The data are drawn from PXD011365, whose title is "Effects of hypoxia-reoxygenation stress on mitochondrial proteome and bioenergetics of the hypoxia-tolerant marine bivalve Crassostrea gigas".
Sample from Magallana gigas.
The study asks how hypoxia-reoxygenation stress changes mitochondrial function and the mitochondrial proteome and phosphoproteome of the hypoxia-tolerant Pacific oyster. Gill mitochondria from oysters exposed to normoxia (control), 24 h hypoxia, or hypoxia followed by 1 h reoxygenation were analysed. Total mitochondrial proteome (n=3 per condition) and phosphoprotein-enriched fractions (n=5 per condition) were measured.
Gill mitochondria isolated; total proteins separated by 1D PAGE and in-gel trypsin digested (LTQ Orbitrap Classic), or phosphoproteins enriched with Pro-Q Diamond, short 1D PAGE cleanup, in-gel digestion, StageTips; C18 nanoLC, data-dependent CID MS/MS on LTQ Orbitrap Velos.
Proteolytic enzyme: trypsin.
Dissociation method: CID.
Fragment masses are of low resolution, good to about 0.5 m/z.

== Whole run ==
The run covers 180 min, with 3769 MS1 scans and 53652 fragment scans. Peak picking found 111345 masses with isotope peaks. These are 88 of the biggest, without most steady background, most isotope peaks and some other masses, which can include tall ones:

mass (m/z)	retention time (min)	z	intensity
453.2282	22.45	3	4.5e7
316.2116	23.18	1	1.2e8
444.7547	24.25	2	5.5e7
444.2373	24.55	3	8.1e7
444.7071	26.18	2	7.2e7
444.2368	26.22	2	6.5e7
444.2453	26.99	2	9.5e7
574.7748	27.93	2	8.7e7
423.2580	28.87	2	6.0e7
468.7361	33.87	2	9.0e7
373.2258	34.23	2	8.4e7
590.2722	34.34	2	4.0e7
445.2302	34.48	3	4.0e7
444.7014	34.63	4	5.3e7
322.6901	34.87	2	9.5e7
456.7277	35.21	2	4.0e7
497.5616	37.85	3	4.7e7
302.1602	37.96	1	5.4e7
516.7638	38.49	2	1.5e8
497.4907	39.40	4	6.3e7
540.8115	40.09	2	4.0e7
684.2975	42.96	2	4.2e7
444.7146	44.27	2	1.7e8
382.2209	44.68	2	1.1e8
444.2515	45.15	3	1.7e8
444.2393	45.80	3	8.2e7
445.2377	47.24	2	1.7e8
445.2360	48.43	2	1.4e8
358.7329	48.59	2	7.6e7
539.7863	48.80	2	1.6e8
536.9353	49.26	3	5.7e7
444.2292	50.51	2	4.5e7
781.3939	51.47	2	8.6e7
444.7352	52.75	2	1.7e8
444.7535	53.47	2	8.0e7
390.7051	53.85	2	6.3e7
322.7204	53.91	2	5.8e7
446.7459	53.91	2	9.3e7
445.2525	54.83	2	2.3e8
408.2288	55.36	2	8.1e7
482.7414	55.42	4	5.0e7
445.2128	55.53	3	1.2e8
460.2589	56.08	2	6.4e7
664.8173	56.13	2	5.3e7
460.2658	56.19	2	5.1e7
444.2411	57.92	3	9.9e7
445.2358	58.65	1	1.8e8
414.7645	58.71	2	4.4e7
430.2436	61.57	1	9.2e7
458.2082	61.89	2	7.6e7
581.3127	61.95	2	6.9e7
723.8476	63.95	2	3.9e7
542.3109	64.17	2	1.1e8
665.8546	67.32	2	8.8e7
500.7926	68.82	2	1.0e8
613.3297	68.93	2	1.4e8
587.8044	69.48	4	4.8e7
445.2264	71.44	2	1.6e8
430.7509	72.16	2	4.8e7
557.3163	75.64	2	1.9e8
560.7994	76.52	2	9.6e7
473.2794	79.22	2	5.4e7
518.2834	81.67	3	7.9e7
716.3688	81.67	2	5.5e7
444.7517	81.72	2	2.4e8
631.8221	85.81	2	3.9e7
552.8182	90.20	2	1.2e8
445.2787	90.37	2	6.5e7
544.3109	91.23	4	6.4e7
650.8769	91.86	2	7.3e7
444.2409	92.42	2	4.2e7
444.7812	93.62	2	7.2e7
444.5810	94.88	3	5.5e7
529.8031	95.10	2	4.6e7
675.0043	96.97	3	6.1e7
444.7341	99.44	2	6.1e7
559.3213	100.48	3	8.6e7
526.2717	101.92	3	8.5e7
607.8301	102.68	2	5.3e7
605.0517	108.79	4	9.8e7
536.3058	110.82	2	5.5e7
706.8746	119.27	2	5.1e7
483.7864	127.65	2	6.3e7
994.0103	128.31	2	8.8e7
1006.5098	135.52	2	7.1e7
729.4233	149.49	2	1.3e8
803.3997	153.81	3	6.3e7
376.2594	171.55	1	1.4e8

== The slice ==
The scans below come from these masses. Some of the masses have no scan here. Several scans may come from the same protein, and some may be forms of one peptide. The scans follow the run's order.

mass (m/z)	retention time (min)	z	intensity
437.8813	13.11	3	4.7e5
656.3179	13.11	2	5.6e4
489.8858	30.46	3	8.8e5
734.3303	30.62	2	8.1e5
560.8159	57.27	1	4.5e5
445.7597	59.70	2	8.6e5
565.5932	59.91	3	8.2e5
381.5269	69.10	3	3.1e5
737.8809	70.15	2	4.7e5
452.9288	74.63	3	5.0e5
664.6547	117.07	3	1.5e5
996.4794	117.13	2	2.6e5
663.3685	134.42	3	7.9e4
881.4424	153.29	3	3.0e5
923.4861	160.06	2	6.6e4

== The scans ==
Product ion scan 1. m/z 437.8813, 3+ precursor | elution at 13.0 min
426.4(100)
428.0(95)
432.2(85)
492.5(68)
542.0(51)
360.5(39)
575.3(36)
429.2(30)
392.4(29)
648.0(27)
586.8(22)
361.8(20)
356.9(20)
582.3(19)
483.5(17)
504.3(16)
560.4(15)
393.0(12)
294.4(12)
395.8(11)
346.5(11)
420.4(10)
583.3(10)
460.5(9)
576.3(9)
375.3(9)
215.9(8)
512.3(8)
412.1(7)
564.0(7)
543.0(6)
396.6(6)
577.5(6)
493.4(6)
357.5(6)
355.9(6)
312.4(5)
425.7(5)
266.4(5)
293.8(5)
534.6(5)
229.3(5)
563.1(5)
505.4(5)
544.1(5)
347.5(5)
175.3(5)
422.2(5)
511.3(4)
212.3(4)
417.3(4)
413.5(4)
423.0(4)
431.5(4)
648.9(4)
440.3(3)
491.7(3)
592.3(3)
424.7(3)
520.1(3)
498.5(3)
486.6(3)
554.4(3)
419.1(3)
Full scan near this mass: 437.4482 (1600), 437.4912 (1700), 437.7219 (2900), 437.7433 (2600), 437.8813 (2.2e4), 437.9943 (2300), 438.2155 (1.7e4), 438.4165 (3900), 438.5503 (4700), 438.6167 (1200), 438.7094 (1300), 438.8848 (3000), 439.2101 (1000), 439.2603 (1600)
Interpreted peaks:
375.3  y3 +AER
504.3  y4 +E
575.3  y5 +A
356.9  y6²⁺ +H
392.4  y7²⁺ +A
428.0  y8²⁺ +A
492.5  y9²⁺ +E
542.0  y10²⁺ +V
361.8  y10³⁺
582.3  b6-H2O
560.4  b11-H2O²⁺
432.2  precursor-H2O³⁺
505.4  y4+i
576.3  y5+i
583.3  b6-H2O+i
What it could be: {"QTVEAAHAEAER": 0.99}
From: Flotillin-2 (CGI_10024320, K1QGA2, Magallana gigas)

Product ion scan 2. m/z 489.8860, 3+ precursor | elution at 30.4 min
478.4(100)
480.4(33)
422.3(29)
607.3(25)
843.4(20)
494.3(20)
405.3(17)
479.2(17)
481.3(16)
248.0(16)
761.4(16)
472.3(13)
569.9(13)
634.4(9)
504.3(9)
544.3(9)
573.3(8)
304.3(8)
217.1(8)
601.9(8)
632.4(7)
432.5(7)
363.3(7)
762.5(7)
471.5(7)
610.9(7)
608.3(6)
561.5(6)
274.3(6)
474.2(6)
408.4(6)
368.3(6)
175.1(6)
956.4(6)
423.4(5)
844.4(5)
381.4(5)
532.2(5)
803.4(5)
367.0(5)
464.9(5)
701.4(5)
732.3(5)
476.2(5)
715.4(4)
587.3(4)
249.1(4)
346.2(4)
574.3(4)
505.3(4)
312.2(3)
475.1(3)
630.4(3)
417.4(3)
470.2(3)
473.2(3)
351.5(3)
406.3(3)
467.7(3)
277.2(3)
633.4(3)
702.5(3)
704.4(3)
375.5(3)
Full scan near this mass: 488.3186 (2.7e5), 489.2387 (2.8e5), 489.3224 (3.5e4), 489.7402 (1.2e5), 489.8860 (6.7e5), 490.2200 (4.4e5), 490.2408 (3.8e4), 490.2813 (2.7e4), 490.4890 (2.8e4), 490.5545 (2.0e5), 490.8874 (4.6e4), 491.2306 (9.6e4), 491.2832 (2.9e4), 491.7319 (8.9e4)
Interpreted peaks:
248.0  y2 +TK
363.3  y3 +D
494.3  y4 +M
607.3  y5 +L
304.3  y5²⁺
368.3  y6²⁺ +Q
432.5  y7²⁺ +K
569.9  y9²⁺ +C(cam)D
634.4  y10²⁺ +E
610.9  b10²⁺
476.2  y4-H2O
472.3  b4-H2O
843.4  b7-H2O
422.3  b7-H2O²⁺
544.3  b9-H2O²⁺
473.2  b4-H2O+i
608.3  y5+i
What it could be: {"EAEC(cam)DKQLMDTK": 0.99}
From: Flotillin-2 (CGI_10024320, K1QGA2, Magallana gigas)

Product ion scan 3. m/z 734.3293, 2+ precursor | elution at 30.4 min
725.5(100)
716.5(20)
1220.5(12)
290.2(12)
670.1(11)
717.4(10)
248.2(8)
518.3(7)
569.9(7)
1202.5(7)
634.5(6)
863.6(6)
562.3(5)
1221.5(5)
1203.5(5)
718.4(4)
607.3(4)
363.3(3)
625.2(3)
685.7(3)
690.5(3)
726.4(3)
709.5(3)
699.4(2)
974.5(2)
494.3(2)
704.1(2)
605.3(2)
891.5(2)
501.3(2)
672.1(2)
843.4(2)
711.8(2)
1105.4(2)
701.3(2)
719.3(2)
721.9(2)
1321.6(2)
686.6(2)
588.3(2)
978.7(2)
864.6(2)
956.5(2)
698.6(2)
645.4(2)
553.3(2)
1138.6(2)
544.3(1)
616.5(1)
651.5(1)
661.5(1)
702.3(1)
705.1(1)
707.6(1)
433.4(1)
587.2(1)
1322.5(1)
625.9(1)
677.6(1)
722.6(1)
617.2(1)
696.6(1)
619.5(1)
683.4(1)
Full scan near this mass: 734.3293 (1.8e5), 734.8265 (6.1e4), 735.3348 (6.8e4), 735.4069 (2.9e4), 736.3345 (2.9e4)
The same neutral mass as scan 2, at another charge and at about the same time. Recurring here: scan 2's y2, y3, y4, y5, y9²⁺ and y10²⁺.
Interpreted peaks:
248.2  y2 +TK
363.3  y3 +D
494.3  y4 +M
607.3  y5 +L
863.6  y7 +KQ
569.9  y9²⁺ +C(cam)D
634.5  y10²⁺ +E
670.1  y11²⁺ +A
605.3  b5
974.5  b8 +KQL
1105.4  b9 +M
1220.5  b10 +D
843.4  b7-H2O
1202.5  b10-H2O
725.5  precursor-H2O²⁺
864.6  y7+i
1221.5  b10+i
What it could be: {"EAEC(cam)DKQLMDTK": 0.99}
From: Flotillin-2 (CGI_10024320, K1QGA2, Magallana gigas)

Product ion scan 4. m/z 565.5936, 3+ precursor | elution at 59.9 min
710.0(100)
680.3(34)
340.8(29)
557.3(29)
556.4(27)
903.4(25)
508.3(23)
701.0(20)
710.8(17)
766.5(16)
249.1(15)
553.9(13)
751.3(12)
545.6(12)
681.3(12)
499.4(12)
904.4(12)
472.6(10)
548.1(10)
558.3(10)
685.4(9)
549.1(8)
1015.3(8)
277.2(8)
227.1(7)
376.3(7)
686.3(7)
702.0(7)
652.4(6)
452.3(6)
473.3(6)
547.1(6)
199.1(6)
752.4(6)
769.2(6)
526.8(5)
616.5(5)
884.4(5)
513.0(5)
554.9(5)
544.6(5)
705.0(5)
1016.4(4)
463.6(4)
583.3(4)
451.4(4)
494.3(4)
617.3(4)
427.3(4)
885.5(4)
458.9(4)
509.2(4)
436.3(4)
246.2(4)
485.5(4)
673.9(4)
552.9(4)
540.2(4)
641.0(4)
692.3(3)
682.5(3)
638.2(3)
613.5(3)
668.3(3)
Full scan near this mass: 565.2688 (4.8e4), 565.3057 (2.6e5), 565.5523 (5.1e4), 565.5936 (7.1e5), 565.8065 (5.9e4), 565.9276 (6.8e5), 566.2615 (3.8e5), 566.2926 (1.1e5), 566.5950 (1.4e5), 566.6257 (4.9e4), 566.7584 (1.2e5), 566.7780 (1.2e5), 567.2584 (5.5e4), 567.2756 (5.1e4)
Interpreted peaks:
436.3  y4
583.3  y5 +F
680.3  y6 +P
340.8  y6²⁺
751.3  y7 +A
376.3  y7²⁺
652.4  y12²⁺
710.0  y13²⁺ +D
766.5  y14²⁺ +L
277.2  b2 +YL
472.6  b8²⁺
1015.3  b9 +A
508.3  b9²⁺
557.3  b10²⁺ +P
673.9  b12²⁺ +FS
701.0  y13-H2O²⁺
499.4  b9-H2O²⁺
249.1  a2
681.3  y6+i
752.4  y7+i
1016.4  b9+i
What it could be: {"YLDAHNTEAPFSSDK": 0.99}
From: leucine--tRNA ligase (A0A8W8K3Y4, Magallana gigas)

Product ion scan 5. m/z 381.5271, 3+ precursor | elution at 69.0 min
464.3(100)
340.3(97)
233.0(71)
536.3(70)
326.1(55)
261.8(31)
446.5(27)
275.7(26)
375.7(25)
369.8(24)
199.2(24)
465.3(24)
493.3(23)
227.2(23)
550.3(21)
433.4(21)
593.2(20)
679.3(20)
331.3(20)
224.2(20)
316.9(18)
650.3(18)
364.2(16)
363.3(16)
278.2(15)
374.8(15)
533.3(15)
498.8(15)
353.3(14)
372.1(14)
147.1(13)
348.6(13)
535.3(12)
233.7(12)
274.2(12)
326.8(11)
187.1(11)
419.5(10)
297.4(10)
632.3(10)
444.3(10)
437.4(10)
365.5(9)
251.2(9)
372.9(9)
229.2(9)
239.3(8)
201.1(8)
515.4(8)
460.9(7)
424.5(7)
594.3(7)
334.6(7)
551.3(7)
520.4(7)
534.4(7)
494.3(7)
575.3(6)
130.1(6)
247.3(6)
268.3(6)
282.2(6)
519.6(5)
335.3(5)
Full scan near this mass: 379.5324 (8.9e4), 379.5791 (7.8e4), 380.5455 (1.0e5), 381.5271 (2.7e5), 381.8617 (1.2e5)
Interpreted peaks:
147.1  y1 +K
278.2  y2 +M
464.3  y3 +W
593.2  y4 +E
297.4  y4²⁺
650.3  y5 +G
326.1  y5²⁺
515.4  y8²⁺ +HEL
251.2  b2 +IH
493.3  b4 +EL
247.3  b4²⁺
550.3  b5 +G
275.7  b5²⁺
679.3  b6 +E
340.3  b6²⁺
433.4  b7²⁺ +W
498.8  b8²⁺ +M
130.1  y1-NH3
575.3  y4-H2O
331.3  b6-H2O²⁺
375.7  precursor-H2O³⁺
465.3  y3+i
494.3  b4+i
551.3  b5+i
594.3  y4+i
What it could be: {"IHELGEWMK": 0.99}
From: Uncharacterized protein (CGI_10007652, K1R638, Magallana gigas)

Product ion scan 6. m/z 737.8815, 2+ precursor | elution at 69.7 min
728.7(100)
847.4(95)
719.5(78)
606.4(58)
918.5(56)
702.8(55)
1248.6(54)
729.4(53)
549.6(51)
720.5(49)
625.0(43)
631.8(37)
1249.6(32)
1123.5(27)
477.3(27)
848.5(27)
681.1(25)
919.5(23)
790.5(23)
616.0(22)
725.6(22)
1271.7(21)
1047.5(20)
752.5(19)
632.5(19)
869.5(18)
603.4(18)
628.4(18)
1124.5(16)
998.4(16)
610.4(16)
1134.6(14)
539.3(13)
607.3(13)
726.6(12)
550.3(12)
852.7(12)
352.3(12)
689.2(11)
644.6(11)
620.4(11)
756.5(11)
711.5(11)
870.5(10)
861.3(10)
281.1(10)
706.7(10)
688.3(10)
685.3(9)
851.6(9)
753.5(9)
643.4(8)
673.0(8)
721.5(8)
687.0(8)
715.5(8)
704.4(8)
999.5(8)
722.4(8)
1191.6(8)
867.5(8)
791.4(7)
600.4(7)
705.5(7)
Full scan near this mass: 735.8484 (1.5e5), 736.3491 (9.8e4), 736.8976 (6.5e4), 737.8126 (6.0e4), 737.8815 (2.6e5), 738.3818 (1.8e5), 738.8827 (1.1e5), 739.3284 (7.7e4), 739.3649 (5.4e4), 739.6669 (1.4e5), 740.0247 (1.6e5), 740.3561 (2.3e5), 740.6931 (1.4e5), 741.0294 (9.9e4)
Interpreted peaks:
477.3  y4
606.4  y5 +E
719.5  y6 +I
790.5  y7 +A
847.4  y8 +G
918.5  y9 +A
1047.5  y10 +E
1134.6  y11 +S
1191.6  y12 +G
1248.6  y13 +G
625.0  y13²⁺
628.4  b7
685.3  b8 +G
756.5  b9 +A
869.5  b10 +I
998.4  b11 +E
1271.7  b13 +C(pam)V
539.3  b6-H2O
610.4  b7-H2O
851.6  b10-H2O
600.4  a7
728.7  precursor-H2O²⁺
607.3  y5+i
791.4  y7+i
848.5  y8+i
870.5  b10+i
919.5  y9+i
999.5  b11+i
1249.6  y13+i
What it could be: {"LIGGSEAGAIEC(pam)VGK": 0.75}
From: Flotillin-2 (CGI_10024320, K1QGA2, Magallana gigas), if the peptide is right

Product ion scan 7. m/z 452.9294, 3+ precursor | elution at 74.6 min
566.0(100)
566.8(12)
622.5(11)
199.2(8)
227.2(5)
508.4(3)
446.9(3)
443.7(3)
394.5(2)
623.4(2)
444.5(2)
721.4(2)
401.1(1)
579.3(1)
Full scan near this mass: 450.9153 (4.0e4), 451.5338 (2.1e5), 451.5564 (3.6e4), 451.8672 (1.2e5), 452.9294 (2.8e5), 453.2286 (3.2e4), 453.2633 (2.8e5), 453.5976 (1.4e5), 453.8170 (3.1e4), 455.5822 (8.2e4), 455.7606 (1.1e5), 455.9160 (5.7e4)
Interpreted peaks:
394.5  y6²⁺
508.4  y8²⁺ +VE
566.0  y9²⁺ +D
622.5  y10²⁺ +I
227.2  b2 +LI
199.2  a2
446.9  precursor-H2O³⁺
What it could be: {"LIDVEEKEILR": 0.99}
From: Flotillin-2 (CGI_10024320, K1QGA2, Magallana gigas)

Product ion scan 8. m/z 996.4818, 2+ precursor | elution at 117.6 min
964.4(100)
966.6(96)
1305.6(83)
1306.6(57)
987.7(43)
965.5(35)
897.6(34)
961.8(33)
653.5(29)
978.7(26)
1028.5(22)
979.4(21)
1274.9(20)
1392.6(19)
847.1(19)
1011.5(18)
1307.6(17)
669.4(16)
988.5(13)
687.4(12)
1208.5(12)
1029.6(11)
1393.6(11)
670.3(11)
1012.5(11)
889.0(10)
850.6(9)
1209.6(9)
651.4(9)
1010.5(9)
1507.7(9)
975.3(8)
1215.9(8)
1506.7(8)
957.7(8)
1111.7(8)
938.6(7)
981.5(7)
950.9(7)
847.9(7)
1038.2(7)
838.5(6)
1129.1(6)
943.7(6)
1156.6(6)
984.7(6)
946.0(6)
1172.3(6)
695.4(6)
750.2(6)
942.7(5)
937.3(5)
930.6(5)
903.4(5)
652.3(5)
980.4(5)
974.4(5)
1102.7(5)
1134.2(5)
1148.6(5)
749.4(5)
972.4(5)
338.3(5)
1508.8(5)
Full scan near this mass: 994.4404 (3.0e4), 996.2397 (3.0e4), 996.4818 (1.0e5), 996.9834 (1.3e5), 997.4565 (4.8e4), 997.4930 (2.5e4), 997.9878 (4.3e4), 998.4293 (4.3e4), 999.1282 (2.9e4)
Interpreted peaks:
338.3  y2 +YR
695.4  y5 +DLE
964.4  y8 +PGD
1208.5  y10 +PF
1305.6  y11 +P
653.5  y11²⁺
1392.6  y12 +S
1506.7  y13 +N
847.1  y14²⁺ +W
897.6  y15²⁺ +T
687.4  b6
1028.5  b9 +PPF
669.4  b6-H2O
1010.5  b9-H2O
1011.5  b9-NH3
1507.7  b14-H2O
987.7  precursor-H2O²⁺
965.5  y8+i
1012.5  b9-NH3+i
1029.6  b9+i
1209.6  y10+i
1306.6  y11+i
1393.6  y12+i
What it could be: {"VVTWNSPPFPGDDLEYR": 0.99}
From: Fibronectin type-III domain-containing protein 3a (CGI_10021659, K1Q9V5, Magallana gigas)

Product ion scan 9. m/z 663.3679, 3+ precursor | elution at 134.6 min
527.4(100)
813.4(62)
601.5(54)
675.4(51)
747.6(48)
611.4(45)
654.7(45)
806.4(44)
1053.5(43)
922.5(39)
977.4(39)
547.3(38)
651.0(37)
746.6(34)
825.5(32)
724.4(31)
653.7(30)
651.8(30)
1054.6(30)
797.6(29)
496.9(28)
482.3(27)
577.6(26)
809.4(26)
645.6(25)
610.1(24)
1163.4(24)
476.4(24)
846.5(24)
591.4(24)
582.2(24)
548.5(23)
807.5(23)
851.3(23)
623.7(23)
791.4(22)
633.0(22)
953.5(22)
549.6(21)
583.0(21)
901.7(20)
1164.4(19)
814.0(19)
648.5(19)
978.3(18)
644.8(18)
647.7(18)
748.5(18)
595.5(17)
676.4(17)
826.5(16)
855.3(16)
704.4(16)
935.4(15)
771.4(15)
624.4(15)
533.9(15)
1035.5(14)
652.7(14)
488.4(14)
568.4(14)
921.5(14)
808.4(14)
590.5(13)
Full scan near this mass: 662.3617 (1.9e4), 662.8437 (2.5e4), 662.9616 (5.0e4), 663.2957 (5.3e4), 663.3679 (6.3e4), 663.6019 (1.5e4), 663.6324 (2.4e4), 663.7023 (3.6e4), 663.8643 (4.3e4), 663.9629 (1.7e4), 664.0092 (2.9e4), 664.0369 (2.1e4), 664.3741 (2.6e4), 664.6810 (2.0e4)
Interpreted peaks:
482.3  y4
611.4  y5 +E
724.4  y6 +L
825.5  y7 +T
953.5  y8 +Q
533.9  y9²⁺ +L
590.5  y10²⁺ +I
797.6  y14²⁺
901.7  y16²⁺ +AH
601.5  y16³⁺
809.4  b8
922.5  b9 +I
633.0  b12²⁺ +LQT
851.3  b16²⁺
791.4  b8-H2O
826.5  y7+i
What it could be: {"SVAHVESVILQTLEGHLR": 0.99}
From: Flotillin-2 (CGI_10024320, K1QGA2, Magallana gigas)

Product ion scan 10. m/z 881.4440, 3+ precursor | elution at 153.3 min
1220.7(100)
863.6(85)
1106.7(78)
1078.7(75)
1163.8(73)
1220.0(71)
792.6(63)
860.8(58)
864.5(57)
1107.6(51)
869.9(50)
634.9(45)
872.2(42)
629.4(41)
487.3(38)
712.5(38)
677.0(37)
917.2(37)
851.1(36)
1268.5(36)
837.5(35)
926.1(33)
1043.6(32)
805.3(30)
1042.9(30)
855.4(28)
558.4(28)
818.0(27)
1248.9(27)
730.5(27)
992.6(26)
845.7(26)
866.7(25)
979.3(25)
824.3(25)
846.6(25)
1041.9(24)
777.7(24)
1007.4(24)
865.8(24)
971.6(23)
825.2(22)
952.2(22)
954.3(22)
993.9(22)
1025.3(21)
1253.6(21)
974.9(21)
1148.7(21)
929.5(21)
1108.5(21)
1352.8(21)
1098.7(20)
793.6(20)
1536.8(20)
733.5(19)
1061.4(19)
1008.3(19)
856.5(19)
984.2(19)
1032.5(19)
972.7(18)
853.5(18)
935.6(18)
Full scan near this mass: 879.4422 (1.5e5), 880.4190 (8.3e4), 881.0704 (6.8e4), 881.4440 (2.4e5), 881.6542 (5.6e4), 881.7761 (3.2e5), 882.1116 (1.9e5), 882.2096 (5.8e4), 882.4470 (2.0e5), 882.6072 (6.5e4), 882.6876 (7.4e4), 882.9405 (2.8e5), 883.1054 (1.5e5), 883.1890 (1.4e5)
Interpreted peaks:
487.3  y5
558.4  y6 +A
629.4  y7 +A
792.6  y8 +Y
863.6  y9 +A
992.6  y10 +E
1106.7  y11 +N
952.2  y19²⁺
1253.6  b11
1352.8  b12 +V
677.0  b12²⁺
712.5  b13²⁺ +A
1536.8  b14 +I
926.1  b17²⁺ +NEA
1042.9  b19²⁺ +YA
1078.7  b20²⁺ +A
1163.8  b22²⁺ +GL
1248.9  b24²⁺ +IG
793.6  y8+i
864.5  y9+i
1107.6  y11+i
What it could be: {"GEFYNEASNLQVAINEAYAAGLIGK": 0.90}
From: NADH dehydrogenase [ubiquinone] flavoprotein 1, mitochondrial (CGI_10024081, K1QFP5, Magallana gigas)

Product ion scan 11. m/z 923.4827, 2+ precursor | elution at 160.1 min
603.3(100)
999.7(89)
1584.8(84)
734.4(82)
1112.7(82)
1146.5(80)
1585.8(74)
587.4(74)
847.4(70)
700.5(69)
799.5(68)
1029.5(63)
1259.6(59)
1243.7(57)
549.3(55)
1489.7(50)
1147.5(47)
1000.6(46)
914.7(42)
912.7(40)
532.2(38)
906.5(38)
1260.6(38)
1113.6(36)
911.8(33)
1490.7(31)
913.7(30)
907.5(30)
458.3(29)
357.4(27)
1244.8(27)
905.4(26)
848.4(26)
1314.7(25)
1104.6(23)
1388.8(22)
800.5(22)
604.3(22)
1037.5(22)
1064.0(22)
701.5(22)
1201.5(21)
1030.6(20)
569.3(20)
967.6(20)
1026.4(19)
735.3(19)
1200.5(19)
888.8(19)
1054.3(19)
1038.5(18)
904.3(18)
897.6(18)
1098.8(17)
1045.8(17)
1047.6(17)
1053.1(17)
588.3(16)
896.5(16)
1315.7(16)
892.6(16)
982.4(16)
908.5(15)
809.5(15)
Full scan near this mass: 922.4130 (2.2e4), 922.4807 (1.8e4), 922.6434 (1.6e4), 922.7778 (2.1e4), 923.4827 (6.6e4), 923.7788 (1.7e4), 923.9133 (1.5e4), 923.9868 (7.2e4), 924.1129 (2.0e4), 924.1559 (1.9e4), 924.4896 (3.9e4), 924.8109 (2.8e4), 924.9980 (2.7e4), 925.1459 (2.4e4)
Interpreted peaks:
357.4  y3 +LPK
458.3  y4 +T
587.4  y5 +E
700.5  y6 +L
799.5  y7 +V
912.7  y8 +L
999.7  y9 +S
1112.7  y10 +L
1243.7  y11 +M
1314.7  y12 +A
532.2  b5
603.3  b6 +A
734.4  b7 +M
847.4  b8 +L
1047.6  b10 +SL
1146.5  b11 +V
1259.6  b12 +L
1388.8  b13 +E
1489.7  b14 +T
569.3  y5-H2O
1029.5  b10-H2O
914.7  precursor-H2O²⁺
588.3  y5+i
604.3  b6+i
701.5  y6+i
735.3  b7+i
800.5  y7+i
848.4  b8+i
913.7  y8+i
1000.6  y9+i
1030.6  b10-H2O+i
1113.6  y10+i
1147.5  b11+i
1244.8  y11+i
1260.6  b12+i
1315.7  y12+i
1490.7  b14+i
What it could be: {"(pyro)-QYGEAAMLSLVLETLPK": 0.99}
From: Flotillin-2 (CGI_10024320, K1QGA2, Magallana gigas)

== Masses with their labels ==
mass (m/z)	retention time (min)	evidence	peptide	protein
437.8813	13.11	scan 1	QTVEAAHAEAER	Flotillin-2 (K1QGA2)
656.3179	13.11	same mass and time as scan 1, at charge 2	QTVEAAHAEAER	Flotillin-2 (K1QGA2)
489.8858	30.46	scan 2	EAEC(cam)DKQLMDTK	Flotillin-2 (K1QGA2)
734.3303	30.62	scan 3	EAEC(cam)DKQLMDTK	Flotillin-2 (K1QGA2)
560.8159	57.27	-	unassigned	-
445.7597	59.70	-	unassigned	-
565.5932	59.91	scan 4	YLDAHNTEAPFSSDK	leucine--tRNA ligase (A0A8W8K3Y4)
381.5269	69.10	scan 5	IHELGEWMK	Uncharacterized protein (K1R638)
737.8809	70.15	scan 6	LIGGSEAGAIEC(pam)VGK (uncertain)	Flotillin-2 (K1QGA2), if the peptide is right
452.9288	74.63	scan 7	LIDVEEKEILR	Flotillin-2 (K1QGA2)
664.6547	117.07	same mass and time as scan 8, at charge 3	VVTWNSPPFPGDDLEYR	Fibronectin type-III domain-containing protein 3a (K1Q9V5)
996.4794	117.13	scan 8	VVTWNSPPFPGDDLEYR	Fibronectin type-III domain-containing protein 3a (K1Q9V5)
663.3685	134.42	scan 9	SVAHVESVILQTLEGHLR	Flotillin-2 (K1QGA2)
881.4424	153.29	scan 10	GEFYNEASNLQVAINEAYAAGLIGK	NADH dehydrogenase [ubiquinone] flavoprotein 1, mitochondrial (K1QFP5)
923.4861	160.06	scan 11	(pyro)-QYGEAAMLSLVLETLPK	Flotillin-2 (K1QGA2)

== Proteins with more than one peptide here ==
- Scans 1, 2, 3, 7, 9 and 11: 5 peptides of Flotillin-2 (CGI_10024320, K1QGA2, Magallana gigas). These scans cover residues 123-140, 222-233, 295-305, 335-346 and 378-394 of its 452 residues. Scan 6 may belong here too.